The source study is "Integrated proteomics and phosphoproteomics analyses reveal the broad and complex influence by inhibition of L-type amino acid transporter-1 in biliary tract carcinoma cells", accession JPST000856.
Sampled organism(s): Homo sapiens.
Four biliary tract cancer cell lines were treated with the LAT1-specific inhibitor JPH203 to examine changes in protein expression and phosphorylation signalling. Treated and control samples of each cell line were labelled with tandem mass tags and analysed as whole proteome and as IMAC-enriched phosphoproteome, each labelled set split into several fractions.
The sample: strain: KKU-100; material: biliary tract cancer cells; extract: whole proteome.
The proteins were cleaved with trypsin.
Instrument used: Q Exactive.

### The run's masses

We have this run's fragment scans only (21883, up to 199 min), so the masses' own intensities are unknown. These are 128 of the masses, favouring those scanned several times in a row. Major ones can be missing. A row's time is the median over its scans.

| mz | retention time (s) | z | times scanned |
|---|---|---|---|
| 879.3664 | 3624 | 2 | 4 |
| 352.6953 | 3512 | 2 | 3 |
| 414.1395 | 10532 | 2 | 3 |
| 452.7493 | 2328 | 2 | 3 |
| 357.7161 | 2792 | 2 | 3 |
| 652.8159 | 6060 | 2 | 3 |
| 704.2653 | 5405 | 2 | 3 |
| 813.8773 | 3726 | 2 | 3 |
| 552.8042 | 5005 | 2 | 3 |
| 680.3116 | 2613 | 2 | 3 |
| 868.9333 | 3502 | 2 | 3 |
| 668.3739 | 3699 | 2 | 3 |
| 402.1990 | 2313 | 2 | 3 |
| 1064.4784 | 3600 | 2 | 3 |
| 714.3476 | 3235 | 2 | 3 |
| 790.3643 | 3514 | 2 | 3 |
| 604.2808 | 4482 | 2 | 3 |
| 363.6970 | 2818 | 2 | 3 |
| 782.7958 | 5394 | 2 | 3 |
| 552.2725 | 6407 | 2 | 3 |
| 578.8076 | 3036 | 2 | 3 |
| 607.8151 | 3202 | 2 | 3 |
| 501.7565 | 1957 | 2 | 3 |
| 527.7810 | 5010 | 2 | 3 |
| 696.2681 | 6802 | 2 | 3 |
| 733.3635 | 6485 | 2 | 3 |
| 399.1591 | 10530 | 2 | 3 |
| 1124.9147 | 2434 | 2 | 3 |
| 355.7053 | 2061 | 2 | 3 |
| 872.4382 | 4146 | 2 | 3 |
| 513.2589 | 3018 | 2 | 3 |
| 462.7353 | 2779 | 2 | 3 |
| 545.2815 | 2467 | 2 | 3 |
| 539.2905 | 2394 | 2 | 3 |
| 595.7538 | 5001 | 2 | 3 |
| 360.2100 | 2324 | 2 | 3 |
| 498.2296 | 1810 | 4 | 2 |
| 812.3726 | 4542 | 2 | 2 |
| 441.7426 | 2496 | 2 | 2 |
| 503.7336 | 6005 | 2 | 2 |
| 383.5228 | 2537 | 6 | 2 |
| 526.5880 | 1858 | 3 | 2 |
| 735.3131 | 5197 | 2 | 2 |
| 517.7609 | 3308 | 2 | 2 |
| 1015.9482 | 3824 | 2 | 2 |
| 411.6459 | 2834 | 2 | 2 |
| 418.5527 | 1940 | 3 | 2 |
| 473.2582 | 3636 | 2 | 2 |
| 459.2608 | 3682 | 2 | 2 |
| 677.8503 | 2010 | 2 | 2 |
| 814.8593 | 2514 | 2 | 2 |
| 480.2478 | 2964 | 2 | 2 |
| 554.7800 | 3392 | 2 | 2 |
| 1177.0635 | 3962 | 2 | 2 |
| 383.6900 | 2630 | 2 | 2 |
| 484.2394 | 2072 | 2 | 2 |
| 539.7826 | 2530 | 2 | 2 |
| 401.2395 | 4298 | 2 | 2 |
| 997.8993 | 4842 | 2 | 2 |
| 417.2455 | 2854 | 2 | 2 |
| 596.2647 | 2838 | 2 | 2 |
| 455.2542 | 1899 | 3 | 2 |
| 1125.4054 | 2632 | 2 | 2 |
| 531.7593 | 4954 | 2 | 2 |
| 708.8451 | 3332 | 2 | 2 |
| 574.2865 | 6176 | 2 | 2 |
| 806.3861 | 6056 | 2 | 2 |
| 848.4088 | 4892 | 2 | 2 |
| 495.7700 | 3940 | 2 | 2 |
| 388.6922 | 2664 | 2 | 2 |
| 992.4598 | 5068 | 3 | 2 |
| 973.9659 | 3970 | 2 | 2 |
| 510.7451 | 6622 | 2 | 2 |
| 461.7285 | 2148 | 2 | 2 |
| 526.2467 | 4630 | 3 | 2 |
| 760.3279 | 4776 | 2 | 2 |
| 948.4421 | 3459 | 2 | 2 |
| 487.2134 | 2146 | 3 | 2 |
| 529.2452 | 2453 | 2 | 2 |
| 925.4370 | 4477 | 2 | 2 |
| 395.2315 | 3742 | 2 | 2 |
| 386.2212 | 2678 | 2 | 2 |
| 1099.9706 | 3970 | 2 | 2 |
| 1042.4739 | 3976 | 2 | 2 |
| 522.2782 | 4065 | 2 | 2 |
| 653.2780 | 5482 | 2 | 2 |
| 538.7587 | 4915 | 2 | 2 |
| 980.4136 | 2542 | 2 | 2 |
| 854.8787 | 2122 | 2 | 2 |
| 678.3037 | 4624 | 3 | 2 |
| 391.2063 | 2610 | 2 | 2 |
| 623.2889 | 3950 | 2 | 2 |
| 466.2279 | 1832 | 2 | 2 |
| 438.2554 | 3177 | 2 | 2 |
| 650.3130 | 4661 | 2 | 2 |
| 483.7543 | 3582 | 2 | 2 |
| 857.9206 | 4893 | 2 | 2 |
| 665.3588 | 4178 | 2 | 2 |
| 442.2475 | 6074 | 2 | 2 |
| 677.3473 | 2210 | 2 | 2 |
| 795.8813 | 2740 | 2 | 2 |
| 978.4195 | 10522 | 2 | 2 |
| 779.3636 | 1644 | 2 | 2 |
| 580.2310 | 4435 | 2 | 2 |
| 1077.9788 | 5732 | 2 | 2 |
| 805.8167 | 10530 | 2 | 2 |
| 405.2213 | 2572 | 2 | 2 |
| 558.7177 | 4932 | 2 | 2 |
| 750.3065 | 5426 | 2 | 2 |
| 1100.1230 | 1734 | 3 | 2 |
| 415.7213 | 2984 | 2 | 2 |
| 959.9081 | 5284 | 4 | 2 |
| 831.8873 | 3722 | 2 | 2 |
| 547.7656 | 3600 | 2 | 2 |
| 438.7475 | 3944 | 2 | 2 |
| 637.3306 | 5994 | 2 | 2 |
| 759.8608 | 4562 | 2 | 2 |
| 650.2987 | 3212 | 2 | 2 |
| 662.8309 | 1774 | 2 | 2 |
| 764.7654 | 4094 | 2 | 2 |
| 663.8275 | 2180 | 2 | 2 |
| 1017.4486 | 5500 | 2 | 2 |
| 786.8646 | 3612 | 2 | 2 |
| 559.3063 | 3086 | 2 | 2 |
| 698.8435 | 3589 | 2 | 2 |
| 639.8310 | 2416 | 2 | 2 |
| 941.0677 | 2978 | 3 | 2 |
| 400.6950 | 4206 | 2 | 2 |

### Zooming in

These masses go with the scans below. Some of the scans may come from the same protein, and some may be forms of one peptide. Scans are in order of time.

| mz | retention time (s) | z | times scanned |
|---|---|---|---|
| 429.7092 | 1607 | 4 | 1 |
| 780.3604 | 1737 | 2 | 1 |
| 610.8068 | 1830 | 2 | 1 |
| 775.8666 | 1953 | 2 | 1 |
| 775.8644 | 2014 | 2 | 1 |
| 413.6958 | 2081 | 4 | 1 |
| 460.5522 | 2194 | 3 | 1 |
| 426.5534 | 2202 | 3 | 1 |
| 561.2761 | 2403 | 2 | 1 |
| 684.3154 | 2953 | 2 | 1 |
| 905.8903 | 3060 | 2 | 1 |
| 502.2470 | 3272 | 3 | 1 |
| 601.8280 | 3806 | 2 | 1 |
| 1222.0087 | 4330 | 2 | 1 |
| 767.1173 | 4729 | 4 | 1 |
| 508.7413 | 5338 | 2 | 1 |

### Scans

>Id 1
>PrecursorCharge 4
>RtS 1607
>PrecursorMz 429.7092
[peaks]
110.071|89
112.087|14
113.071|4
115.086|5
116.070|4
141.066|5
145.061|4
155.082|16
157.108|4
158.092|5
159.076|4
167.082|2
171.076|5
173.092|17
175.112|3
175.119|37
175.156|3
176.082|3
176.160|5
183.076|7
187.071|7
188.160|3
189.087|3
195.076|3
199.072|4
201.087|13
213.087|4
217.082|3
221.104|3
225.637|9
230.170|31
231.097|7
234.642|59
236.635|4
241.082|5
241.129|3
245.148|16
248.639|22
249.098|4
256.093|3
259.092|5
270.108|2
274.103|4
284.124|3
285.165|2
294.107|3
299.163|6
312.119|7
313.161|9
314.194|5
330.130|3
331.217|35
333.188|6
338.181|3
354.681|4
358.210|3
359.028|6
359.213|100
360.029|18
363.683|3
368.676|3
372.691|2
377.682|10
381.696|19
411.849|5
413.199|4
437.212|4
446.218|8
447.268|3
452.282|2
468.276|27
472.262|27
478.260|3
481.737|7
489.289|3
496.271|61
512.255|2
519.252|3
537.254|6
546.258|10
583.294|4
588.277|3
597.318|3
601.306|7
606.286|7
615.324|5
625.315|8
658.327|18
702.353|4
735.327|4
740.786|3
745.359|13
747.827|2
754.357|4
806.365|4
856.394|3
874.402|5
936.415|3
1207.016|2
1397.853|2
Proposed peptide: [TMT6plex]-EHEEAESGEGTRR - 99%
Ions assigned:
359.213,b1
110.071,H immonium
496.271,b2
175.119,y1
331.217,y2
230.170,whole tag
468.276,a2
472.262,y4-NH3
248.639,b2^2+
381.696,y7^2+
658.327,y6-NH3
173.092,int EA-CO
245.148,y4^2+
112.087,R-NH3 immonium
745.359,y7-NH3
201.087,int EA
546.258,y10^2+
377.682,b4^2+
313.161,b3^2+
625.315,b3
446.218,y8^2+
187.071,int GE
601.306,y5-NH3
231.097,int EE-CO
183.076,int EA-H2O
312.119,int EEA-H2O
481.737,y9^2+
537.254,y10-H2O^2+
314.194,y2-NH3
241.082,int EE-H2O
158.092,y1-NH3
874.402,y8-NH3
141.066,int GT-H2O
259.092,int EE
159.076,int GT
754.357,b4
157.108,y1-H2O
413.199,b5^2+
437.212,y8-H2O^2+
145.061,int SG
199.072,int ES-H2O
236.635,y4-NH3^2+
274.103,int ESG
368.676,b4-H2O^2+
489.289,y4
478.260,b2-H2O
597.318,a3
189.087,int ES-CO
217.082,int ES
330.130,int EEA
338.181,y6^2+
256.093,int ESG-H2O
372.691,y7-H2O^2+

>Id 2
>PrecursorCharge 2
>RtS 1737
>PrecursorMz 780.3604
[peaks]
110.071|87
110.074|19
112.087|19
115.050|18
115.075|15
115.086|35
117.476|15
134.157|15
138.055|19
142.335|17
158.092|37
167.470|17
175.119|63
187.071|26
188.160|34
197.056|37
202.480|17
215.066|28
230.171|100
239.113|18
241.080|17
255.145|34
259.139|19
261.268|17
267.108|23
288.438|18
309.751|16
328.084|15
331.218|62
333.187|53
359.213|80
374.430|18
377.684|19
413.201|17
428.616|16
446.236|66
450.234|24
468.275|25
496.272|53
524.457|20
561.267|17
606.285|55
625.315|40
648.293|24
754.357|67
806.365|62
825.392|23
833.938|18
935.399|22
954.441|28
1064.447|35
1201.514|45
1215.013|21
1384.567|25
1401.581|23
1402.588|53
Against scan 1, the neutral mass is about 156.10 Da lighter. The peaks in common include that scan's b1, b2, b3, b4 and y1. Moved by the same mass: scan 1's y4 to 333.187 (y3 here).
Proposed peptide: [TMT6plex]-EHEEAESGEGTR - 99%
Ions assigned:
230.171,whole tag
110.071,H immonium
359.213,b1
754.357,b4
175.119,y1
331.218,a1
806.365,y8
606.285,y6
333.187,y3
496.272,b2
1201.514,y11
625.315,b3
158.092,y1-NH3
1064.447,y10
954.441,b6
187.071,int GE
468.275,a2
267.108,int HE
825.392,b5
935.399,y9
259.139,y2-NH3
112.087,R-NH3 immonium
239.113,int HE-CO

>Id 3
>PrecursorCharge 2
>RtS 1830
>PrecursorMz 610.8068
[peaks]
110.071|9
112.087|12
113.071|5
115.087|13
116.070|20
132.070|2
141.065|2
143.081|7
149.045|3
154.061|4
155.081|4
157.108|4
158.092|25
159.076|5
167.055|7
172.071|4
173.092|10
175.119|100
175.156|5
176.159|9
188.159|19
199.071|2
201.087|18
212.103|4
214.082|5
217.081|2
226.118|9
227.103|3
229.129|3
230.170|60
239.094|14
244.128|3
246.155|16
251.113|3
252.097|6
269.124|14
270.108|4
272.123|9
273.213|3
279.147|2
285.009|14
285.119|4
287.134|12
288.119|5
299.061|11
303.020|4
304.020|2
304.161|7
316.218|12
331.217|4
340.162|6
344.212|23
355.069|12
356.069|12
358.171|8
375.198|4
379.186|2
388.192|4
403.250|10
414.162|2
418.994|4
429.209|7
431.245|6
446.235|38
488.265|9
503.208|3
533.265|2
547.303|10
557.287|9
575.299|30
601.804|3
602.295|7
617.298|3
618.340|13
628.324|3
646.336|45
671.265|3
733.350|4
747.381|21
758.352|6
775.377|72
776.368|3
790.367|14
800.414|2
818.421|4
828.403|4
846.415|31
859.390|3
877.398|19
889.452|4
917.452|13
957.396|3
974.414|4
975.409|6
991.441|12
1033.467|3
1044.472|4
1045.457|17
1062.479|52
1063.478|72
Proposed peptide: [TMT6plex]-NSGSAEAAER - 99%
Ions assigned:
175.119,y1
775.377,b6
230.170,whole tag
646.336,b5
446.235,y4
846.415,b7
575.299,b4
158.092,y1-NH3
344.212,b1
747.381,a6
877.398,y9
201.087,int AE
790.367,y8
917.452,b8
115.087,int AA-CO
618.340,a5
287.134,y2-NH3
316.218,a1
112.087,R-NH3 immonium
403.250,a2
547.303,a4
173.092,int AE-CO
272.123,int AEA
488.265,b3
557.287,b4-H2O
358.171,y3-NH3
602.295,precursor-NH3^2+
304.161,y2
429.209,y4-NH3
143.081,int AA
431.245,b2
758.352,b6-NH3
159.076,int SA
288.119,int SAE
828.403,b7-H2O
375.198,y3
889.452,a8
157.108,y1-H2O
818.421,a7
733.350,y7
270.108,int SAE-H2O
859.390,y9-H2O
628.324,b5-H2O
601.804,precursor-H2O^2+
141.065,int SA-H2O

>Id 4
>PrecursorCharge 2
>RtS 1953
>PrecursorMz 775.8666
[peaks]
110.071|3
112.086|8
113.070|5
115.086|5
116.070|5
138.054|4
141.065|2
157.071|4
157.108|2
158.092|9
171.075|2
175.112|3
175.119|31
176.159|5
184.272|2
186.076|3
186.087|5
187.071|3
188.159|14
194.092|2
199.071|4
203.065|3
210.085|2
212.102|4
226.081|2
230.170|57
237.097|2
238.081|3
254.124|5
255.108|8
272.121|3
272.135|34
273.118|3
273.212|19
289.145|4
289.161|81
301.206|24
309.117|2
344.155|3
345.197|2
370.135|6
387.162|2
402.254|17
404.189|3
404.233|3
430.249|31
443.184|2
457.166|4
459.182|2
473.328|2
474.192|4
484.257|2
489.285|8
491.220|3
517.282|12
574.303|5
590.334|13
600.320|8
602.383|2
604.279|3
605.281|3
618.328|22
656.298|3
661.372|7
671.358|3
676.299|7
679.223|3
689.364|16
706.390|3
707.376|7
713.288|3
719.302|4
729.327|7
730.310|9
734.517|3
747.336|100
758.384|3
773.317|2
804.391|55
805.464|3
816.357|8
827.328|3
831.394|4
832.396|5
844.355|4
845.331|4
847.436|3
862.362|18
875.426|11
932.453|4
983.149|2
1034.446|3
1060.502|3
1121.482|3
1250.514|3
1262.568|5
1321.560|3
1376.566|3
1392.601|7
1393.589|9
Proposed peptide: [TMT6plex]-AESTAN[Deamidated]AGQSDNR - 99%
Ions assigned:
747.336,y7
289.161,y2
230.170,whole tag
804.391,b6
272.135,y2-NH3
175.119,y1
430.249,b2
301.206,b1
618.328,b4
273.212,a1
862.362,y8
402.254,a2
689.364,b5
590.334,a4
517.282,b3
875.426,b7
730.310,y7-NH3
158.092,y1-NH3
255.108,int GQS-H2O
600.320,b4-H2O
489.285,a3
112.086,R-NH3 immonium
661.372,a5
729.327,y7-H2O
676.299,y6
186.087,int GQ
1262.568,b11
932.453,b8
474.192,y4-NH3
845.331,y8-NH3
844.355,y8-H2O
187.071,int AN[Deamidated]
273.118,int GQS
1121.482,y11
344.155,int AGQS
1060.502,b9
404.189,y3
203.065,int SD
1034.446,y10
847.436,a7
1250.514,y12
671.358,b5-H2O
491.220,y4
157.108,y1-H2O
387.162,y3-NH3

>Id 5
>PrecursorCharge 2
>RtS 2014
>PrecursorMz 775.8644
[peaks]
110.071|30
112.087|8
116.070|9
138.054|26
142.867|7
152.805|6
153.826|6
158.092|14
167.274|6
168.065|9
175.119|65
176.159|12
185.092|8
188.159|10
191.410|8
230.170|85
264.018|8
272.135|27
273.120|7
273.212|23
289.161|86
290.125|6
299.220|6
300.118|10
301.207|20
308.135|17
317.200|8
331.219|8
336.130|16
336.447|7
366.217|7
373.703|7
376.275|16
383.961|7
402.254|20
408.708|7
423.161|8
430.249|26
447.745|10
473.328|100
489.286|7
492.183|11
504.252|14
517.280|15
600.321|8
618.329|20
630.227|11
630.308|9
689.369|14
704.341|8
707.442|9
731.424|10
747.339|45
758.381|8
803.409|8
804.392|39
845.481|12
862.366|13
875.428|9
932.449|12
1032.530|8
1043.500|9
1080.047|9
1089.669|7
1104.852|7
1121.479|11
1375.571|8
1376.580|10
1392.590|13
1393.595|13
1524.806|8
The same precursor as scan 4. Recurring here: that scan's b6, b7, b8, y1, y2, y7, y8 and y11.
Proposed peptide: [TMT6plex]-AESTAN[Deamidated]AGQSDNR - 99%
Ions assigned:
289.161,y2
230.170,whole tag
175.119,y1
747.339,y7
804.392,b6
272.135,y2-NH3
430.249,b2
273.212,a1
301.207,b1
402.254,a2
618.329,b4
517.280,b3
689.369,b5
158.092,y1-NH3
862.366,y8
932.449,b8
1121.479,y11
875.428,b7
600.321,b4-H2O
112.087,R-NH3 immonium
273.120,int GQS
489.286,a3

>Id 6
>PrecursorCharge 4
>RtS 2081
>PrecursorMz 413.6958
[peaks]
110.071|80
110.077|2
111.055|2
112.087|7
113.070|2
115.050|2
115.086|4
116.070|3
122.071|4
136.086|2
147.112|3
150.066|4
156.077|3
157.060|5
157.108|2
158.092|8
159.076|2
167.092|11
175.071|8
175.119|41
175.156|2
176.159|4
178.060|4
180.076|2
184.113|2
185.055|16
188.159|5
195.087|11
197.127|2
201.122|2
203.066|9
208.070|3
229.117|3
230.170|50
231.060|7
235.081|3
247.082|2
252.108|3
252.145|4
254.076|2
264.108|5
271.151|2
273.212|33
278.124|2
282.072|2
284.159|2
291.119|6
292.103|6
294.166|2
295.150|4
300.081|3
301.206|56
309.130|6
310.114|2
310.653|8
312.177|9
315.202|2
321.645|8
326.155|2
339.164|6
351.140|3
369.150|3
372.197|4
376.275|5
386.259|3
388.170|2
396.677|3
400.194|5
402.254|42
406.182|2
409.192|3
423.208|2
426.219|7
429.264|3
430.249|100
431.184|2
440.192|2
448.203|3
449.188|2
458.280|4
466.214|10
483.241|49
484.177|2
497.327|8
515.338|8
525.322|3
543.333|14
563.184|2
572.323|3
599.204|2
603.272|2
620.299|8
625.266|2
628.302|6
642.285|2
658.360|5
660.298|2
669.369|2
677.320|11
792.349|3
Proposed peptide: [TMT6plex]-AELDDSDGHGNHR - 99%
Ions assigned:
430.249,b2
110.071,H immonium
301.206,b1
230.170,whole tag
483.241,y4
402.254,a2
175.119,y1
273.212,a1
185.055,int DS-H2O
543.333,b3
677.320,y6
167.092,int GH-CO
195.087,int GH
466.214,y4-NH3
203.066,int DS
312.177,y2
310.653,y5^2+
620.299,y5
158.092,y1-NH3
515.338,a3
175.071,int DS-CO
231.060,int DD
426.219,y3
112.087,R-NH3 immonium
309.130,int HGN
339.164,y6^2+
658.360,b4
295.150,y2-NH3
525.322,b3-H2O
792.349,y7
409.192,precursor-H2O^4+
252.108,int NH
396.677,y7^2+
229.117,int LD
431.184,y8-H2O^2+
310.114,int DGH
157.108,y1-H2O
440.192,y8^2+
294.166,y2-H2O
660.298,y6-NH3
201.122,int LD-CO
603.272,y5-NH3

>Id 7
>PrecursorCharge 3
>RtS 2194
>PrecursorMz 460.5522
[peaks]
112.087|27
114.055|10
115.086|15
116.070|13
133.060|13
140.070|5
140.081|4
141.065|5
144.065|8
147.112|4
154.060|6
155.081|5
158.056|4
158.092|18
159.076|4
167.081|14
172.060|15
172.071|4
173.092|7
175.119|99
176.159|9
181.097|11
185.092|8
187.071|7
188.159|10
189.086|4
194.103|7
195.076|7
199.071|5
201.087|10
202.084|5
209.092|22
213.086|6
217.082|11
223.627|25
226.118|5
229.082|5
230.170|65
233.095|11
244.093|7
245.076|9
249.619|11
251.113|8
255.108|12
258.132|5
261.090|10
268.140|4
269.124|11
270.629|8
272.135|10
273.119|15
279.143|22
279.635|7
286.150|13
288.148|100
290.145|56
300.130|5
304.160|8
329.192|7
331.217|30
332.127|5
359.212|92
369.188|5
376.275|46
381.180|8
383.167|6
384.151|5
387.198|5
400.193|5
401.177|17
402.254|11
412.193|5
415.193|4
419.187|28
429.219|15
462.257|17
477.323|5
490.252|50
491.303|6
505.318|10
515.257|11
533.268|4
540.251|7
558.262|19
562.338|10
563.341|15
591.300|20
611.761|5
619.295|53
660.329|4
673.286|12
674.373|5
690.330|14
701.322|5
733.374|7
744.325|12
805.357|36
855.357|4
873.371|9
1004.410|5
Proposed peptide: [TMT6plex]-EMEADERDR - 99%
Ions assigned:
288.148,y4^2+
175.119,y1
359.212,b1
230.170,whole tag
290.145,y2
619.295,b3
490.252,b2
805.357,b5
331.217,a1
112.087,R-NH3 immonium
223.627,y3^2+
279.143,y4-H2O^2+
591.300,a3
558.262,y4-NH3
158.092,y1-NH3
462.257,a2
401.177,int DER
273.119,y2-NH3
429.219,y3-NH3
690.330,b4
286.150,int ER
744.325,y6-NH3
673.286,y5-NH3
217.082,int DE-CO
233.095,int ME-CO
201.087,int EA
261.090,int ME
272.135,y2-H2O
245.076,int DE
873.371,y7-NH3
381.180,y6^2+
173.092,int EA-CO
187.071,int AD
279.635,y4-NH3^2+
383.167,int DER-H2O
1004.410,y8-NH3
332.127,int MEA
159.076,int AD-CO
268.140,int ER-H2O

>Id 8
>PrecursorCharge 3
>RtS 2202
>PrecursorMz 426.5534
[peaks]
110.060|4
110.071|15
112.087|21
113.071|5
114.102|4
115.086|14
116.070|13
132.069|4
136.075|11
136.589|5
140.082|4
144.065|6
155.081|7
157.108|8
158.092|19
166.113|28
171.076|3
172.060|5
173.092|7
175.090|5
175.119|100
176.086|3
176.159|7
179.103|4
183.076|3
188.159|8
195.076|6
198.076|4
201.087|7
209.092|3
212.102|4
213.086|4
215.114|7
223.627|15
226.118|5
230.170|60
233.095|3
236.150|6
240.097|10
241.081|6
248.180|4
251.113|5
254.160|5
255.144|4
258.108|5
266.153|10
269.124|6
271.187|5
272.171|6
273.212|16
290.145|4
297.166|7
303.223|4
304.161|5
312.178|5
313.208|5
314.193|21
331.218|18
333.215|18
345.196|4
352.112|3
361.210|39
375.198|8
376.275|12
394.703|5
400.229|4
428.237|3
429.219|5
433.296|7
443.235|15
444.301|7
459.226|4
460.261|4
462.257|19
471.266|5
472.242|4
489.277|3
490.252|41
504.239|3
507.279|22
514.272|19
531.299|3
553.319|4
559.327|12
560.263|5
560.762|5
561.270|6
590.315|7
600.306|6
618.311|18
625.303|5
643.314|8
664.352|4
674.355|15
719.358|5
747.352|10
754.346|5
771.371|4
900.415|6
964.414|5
Proposed peptide: [TMT6plex]-MEQEAERR - 99%
Ions assigned:
175.119,y1
230.170,whole tag
490.252,b2
361.210,b1
166.113,y2^2+
314.193,y2-NH3
112.087,R-NH3 immonium
462.257,a2
158.092,y1-NH3
514.272,y4-NH3
331.218,y2
618.311,b3
333.215,a1
443.235,y3-NH3
240.097,int EQ-H2O
747.352,b4
266.153,y4^2+
157.108,y1-H2O
643.314,y5-NH3
590.315,a3
201.087,int EA
173.092,int EA-CO
900.415,y7-NH3
719.358,a4
258.108,int EQ
313.208,y2-H2O
394.703,y6^2+
460.261,y3
472.242,b2-H2O
771.371,y6-NH3
459.226,y7^2+
531.299,y4
183.076,int EA-H2O

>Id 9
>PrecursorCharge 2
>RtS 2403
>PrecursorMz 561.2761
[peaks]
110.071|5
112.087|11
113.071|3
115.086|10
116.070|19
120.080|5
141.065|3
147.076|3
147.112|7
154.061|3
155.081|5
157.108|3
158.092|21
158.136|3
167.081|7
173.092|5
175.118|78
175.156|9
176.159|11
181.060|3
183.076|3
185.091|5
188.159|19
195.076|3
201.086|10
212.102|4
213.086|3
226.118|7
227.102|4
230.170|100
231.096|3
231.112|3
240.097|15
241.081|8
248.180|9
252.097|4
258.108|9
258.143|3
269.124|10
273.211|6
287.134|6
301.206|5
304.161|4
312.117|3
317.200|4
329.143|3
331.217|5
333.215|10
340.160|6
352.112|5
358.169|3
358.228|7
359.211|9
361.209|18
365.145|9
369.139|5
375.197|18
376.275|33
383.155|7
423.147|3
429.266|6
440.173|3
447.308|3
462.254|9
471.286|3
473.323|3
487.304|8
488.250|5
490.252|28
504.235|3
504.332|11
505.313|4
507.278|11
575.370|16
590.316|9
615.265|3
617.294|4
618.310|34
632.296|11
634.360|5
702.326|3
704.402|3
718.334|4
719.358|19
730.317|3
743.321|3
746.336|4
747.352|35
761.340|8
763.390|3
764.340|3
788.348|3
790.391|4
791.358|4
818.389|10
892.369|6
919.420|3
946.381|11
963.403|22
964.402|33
Against scan 8, the neutral mass is about 156.10 Da lighter. Shared peaks include that scan's b1, b2, b3, b4 and y1. Shifted by that mass: scan 8's y3 to 304.161 (y2 here), y4 to 375.197 (y3 here).
Proposed peptide: [TMT6plex]-MEQEAER - 99%
Ions assigned:
230.170,whole tag
175.118,y1
747.352,b4
618.310,b3
490.252,b2
158.092,y1-NH3
719.358,a4
375.197,y3
361.209,b1
632.296,y5
112.087,R-NH3 immonium
818.389,b5
333.215,a1
590.316,a3
462.254,a2
761.340,y6
287.134,y2-NH3
790.391,a5
304.161,y2
615.265,y5-NH3
157.108,y1-H2O
358.169,y3-NH3
504.235,y4
329.143,int QEA

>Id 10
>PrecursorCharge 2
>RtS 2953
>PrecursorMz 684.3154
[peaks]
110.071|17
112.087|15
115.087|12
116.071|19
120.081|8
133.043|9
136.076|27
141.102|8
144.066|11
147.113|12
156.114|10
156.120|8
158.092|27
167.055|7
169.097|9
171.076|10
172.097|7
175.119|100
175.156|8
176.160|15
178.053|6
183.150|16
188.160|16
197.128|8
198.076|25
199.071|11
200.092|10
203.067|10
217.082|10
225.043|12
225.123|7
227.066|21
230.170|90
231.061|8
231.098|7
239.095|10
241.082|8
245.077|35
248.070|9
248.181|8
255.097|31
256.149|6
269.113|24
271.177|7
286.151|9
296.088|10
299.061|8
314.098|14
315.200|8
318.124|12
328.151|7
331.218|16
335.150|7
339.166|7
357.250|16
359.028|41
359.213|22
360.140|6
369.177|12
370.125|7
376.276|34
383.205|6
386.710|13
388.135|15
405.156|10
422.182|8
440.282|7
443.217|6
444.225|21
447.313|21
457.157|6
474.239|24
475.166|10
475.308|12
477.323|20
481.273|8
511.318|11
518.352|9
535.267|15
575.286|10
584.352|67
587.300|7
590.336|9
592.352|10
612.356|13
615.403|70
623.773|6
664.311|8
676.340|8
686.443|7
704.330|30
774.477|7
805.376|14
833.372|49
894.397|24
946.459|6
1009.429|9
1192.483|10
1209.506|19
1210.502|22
Proposed peptide: [TMT6plex]-EDTEEISC[Carbamidomethyl]R - 90%
Ions assigned:
175.119,y1
230.170,whole tag
833.372,b5
704.330,b4
158.092,y1-NH3
894.397,y7
474.239,b2
359.213,b1
331.218,a1
535.267,y4
112.087,R-NH3 immonium
805.376,a5
318.124,y2-NH3
475.166,int DTEE
575.286,b3
405.156,y3-NH3
1009.429,y8
133.043,C(cam) immonium
676.340,a4
422.182,y3
664.311,y5
335.150,y2
360.140,int TEE
946.459,b6

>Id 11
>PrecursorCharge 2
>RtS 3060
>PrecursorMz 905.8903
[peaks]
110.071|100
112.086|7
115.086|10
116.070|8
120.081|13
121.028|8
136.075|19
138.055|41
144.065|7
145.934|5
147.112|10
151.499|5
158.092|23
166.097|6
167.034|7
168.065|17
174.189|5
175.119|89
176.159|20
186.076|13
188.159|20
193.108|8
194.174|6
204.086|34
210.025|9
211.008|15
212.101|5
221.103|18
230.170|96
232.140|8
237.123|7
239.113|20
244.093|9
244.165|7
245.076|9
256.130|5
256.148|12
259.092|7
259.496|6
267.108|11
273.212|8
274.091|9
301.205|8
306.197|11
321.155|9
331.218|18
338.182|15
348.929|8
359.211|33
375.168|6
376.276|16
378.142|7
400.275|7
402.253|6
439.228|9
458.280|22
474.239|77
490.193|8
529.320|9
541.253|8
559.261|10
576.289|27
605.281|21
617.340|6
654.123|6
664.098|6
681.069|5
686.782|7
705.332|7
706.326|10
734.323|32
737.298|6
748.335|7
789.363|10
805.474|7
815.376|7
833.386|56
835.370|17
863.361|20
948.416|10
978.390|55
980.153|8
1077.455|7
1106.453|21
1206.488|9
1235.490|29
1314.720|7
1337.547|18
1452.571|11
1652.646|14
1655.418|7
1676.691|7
Proposed peptide: [TMT6plex]-EDMEEDQEHTYR - 99%
Ions assigned:
110.071,H immonium
230.170,whole tag
175.119,y1
474.239,b2
833.386,y6
978.390,b6
359.211,b1
734.323,b4
1235.490,b8
576.289,y4
158.092,y1-NH3
605.281,b3
1106.453,b7
863.361,b5
239.113,int HT
136.075,Y immonium
1337.547,y10
331.218,a1
221.103,int HT-H2O
835.370,a5
338.182,y2
1452.571,y11
267.108,int EH
948.416,y7
706.326,a4
559.261,y4-NH3
439.228,y3
1206.488,y9
321.155,y2-NH3
245.076,int ED
244.093,int DQ
112.086,R-NH3 immonium
705.332,y5
1077.455,y8
815.376,y6-H2O
686.782,b9^2+
259.092,int EE
737.298,b10^2+

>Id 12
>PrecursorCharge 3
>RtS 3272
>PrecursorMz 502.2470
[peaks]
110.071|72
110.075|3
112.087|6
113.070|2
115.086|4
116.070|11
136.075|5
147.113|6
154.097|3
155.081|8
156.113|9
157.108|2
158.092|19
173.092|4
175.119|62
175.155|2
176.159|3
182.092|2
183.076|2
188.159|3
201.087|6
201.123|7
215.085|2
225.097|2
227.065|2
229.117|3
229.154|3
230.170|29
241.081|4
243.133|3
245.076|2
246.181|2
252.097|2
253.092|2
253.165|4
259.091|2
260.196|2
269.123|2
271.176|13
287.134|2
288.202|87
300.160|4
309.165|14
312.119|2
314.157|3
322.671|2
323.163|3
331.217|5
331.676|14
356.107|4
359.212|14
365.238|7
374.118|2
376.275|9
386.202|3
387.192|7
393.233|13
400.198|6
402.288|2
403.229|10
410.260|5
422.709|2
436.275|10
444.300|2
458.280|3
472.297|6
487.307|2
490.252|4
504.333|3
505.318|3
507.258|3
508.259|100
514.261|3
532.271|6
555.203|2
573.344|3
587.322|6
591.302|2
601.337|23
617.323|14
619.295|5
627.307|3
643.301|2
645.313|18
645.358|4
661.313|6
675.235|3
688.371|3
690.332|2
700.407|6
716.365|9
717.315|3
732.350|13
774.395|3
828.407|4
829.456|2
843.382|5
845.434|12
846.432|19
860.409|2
Proposed peptide: [TMT6plex]-YDHQAEEDLR - 99%
Ions assigned:
508.259,b2
288.202,y2
110.071,H immonium
175.119,y1
230.170,whole tag
158.092,y1-NH3
645.313,b3
617.323,a3
732.350,y6
271.176,y2-NH3
393.233,b1
403.229,y3
365.238,a1
201.123,int DL-CO
387.192,b4^2+
112.087,R-NH3 immonium
201.087,int AE
661.313,y5
532.271,y4
136.075,Y immonium
843.382,y7-NH3
241.081,int EE-H2O
173.092,int AE-CO
356.107,int EED-H2O
490.252,b2-H2O
229.117,int DL
323.163,b3^2+
514.261,y4-H2O
627.307,b3-H2O
386.202,y3-NH3
314.157,b3-H2O^2+
253.092,int DH
183.076,int AE-H2O
245.076,int ED
225.097,int DH-CO
227.065,int ED-H2O
157.108,y1-H2O
643.301,y5-H2O
374.118,int EED
259.091,int EE
860.409,y7
422.709,b5^2+

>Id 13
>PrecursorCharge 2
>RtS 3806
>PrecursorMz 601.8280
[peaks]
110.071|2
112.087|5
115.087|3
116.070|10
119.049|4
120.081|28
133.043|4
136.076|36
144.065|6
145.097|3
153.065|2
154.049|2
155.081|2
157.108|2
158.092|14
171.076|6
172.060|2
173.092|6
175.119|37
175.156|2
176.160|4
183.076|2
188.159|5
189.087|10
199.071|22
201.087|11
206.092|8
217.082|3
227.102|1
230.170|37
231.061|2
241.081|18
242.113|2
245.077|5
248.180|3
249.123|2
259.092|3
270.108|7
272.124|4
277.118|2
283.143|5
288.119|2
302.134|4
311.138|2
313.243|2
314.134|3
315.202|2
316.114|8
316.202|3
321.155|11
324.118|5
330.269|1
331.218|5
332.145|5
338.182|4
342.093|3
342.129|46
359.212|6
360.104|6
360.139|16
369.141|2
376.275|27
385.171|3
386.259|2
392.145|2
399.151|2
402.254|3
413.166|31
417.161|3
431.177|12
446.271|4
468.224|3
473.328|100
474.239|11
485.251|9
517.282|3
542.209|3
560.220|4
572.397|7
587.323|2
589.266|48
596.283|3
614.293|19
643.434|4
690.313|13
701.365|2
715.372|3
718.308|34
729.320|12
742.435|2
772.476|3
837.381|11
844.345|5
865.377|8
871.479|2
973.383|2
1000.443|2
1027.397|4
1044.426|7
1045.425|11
Proposed peptide: [Acetyl]-TDTAEAVPK[TMT6plex] - 99%
Ions assigned:
473.328,y2
342.129,b3-H2O
230.170,whole tag
413.166,b4-H2O
376.275,y1
241.081,b2-H2O
360.139,b3
431.177,b4
116.070,a1
270.108,int DTA-H2O
572.397,y3
144.065,b1
332.145,a3
272.124,int AEA
643.434,y4
560.220,b5
302.134,int TAE
542.209,b5-H2O
772.476,y5
259.092,b2
417.161,int DTAE
288.119,int DTA
Looks chimeric with: [TMT6plex]-EDDEFYR, 2+, precursor 601.78. Ions: y1 175.119, y2 338.182, b2 474.239, y3 485.251, b3 589.266, y4 614.293, b4 718.308, y5 729.320, y6 844.345, b5 865.377

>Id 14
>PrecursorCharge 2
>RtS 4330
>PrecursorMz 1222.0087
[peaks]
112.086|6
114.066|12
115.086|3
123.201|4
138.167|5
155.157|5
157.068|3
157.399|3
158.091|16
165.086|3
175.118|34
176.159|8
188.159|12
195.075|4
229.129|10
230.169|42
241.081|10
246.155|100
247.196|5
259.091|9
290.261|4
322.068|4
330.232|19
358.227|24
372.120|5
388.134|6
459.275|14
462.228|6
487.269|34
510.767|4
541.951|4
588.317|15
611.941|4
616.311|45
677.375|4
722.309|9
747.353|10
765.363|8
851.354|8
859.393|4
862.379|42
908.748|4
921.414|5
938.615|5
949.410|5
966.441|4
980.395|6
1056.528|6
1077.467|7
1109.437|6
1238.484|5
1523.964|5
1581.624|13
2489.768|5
Proposed peptide: [TMT6plex]-QEEMN[Deamidated]SQQEEEEMETDAR - 99%
Ions assigned:
246.155,y2
616.311,b3
230.169,whole tag
862.379,b5
487.269,b2
175.118,y1
358.227,b1
330.232,a1
158.091,y1-NH3
588.317,a3
459.275,a2
1581.624,y13
241.081,int EE-H2O
229.129,y2-NH3
747.353,b4
722.309,y6
259.091,int EE
851.354,y7
1077.467,b7
462.228,y4
112.086,R-NH3 immonium
980.395,y8
388.134,int EEE
1109.437,y9
949.410,b6
1238.484,y10
921.414,a6

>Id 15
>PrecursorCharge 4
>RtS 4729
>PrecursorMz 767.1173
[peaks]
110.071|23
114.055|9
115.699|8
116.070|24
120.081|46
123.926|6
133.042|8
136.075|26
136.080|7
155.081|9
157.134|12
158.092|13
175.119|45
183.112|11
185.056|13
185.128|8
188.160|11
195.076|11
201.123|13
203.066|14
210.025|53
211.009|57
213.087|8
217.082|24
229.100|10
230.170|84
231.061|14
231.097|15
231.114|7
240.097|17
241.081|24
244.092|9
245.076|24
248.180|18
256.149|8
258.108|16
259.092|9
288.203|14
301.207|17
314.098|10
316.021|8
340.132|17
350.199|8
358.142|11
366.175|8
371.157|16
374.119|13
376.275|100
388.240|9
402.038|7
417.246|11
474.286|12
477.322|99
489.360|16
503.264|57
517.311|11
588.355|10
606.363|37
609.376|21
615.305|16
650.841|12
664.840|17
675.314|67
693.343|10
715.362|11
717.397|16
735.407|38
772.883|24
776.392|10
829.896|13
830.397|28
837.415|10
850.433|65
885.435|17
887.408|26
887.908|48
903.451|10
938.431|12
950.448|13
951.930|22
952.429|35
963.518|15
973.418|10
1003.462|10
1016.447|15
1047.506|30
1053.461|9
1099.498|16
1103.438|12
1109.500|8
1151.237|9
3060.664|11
Proposed peptide: [TMT6plex]-ASN[Deamidated]GN[Deamidated]ARPETVTNDDEEALDEETK[TMT6plex] - 99%
Ions assigned:
376.275,y1
477.322,y2
230.170,whole tag
675.314,b5
850.433,y5
503.264,b3
887.908,b15^2+ iso1
735.407,y4
606.363,y3
952.429,b16^2+ iso1
887.408,b15^2+
951.930,b16^2+
885.435,b7-NH3
301.207,b1
664.840,b11^2+
615.305,b10^2+
717.397,y4-H2O
1099.498,b19-H2O^2+
963.518,y6
1016.447,b17^2+
829.896,b14^2+
374.119,int DEE
715.362,b12^2+
588.355,y3-H2O
388.240,b2
244.092,int GN[Deamidated]A

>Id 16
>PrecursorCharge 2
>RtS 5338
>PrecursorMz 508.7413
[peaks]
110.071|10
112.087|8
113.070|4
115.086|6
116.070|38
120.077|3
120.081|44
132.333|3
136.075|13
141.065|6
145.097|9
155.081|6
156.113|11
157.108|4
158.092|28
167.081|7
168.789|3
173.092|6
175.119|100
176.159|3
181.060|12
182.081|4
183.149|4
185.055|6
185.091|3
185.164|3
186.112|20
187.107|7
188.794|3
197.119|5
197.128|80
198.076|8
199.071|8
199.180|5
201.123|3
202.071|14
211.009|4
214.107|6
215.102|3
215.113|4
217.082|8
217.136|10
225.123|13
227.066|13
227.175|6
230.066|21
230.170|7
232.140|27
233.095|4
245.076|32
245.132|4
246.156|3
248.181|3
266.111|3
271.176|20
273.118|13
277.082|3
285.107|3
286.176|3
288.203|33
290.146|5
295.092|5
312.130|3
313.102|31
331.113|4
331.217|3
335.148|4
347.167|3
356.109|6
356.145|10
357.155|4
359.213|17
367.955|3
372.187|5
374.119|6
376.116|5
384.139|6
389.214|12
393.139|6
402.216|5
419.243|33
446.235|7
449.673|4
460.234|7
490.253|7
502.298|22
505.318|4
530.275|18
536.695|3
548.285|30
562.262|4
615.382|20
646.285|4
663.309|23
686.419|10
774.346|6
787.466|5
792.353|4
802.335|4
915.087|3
Proposed peptide: no peptide assigned

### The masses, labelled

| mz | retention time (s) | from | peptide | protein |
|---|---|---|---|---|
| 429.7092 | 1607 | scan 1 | [TMT6plex]-EHEEAESGEGTRR | SLC12A4 |
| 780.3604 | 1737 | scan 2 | [TMT6plex]-EHEEAESGEGTR | SLC12A4 |
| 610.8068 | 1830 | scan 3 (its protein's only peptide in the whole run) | [TMT6plex]-NSGSAEAAER | DNAJC30 (rests on one peptide) |
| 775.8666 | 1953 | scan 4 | [TMT6plex]-AESTAN[Deamidated]AGQSDNR | ANKRD17 |
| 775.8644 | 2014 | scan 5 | [TMT6plex]-AESTAN[Deamidated]AGQSDNR | ANKRD17 |
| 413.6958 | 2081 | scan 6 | [TMT6plex]-AELDDSDGHGNHR | SLC12A4 |
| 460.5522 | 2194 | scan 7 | [TMT6plex]-EMEADERDR | RBM25 |
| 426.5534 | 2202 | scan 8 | [TMT6plex]-MEQEAERR | RBM25 |
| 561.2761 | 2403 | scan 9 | [TMT6plex]-MEQEAER | RBM25 |
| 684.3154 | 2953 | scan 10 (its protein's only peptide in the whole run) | [TMT6plex]-EDTEEISC[Carbamidomethyl]R | BCL10 (rests on one peptide) |
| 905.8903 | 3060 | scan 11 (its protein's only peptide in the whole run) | [TMT6plex]-EDMEEDQEHTYR | TM9SF4 (rests on one peptide) |
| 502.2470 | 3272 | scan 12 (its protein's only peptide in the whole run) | [TMT6plex]-YDHQAEEDLR | CNN3 (rests on one peptide) |
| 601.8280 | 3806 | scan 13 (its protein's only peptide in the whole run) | [Acetyl]-TDTAEAVPK[TMT6plex] | RAMAC (rests on one peptide) |
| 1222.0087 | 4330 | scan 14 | [TMT6plex]-QEEMN[Deamidated]SQQEEEEMETDAR | SF3B2 |
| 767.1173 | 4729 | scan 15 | [TMT6plex]-ASN[Deamidated]GN[Deamidated]ARPETVTNDDEEALDEETK[TMT6plex] | RBM25 |
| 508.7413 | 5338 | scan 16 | no label | - |

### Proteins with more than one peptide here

- Scans 1, 2 and 6: 3 peptides of Solute carrier family 12 member 4 (SLC12A4, Q9UP95). These scans cover residues 32-44 and 98-110 of its 1085 residues.
- Scans 7, 8, 9 and 15: 4 peptides of RNA-binding protein 25 (RBM25, P49756). These scans cover residues 178-201, 528-536 and 565-572 of its 843 residues.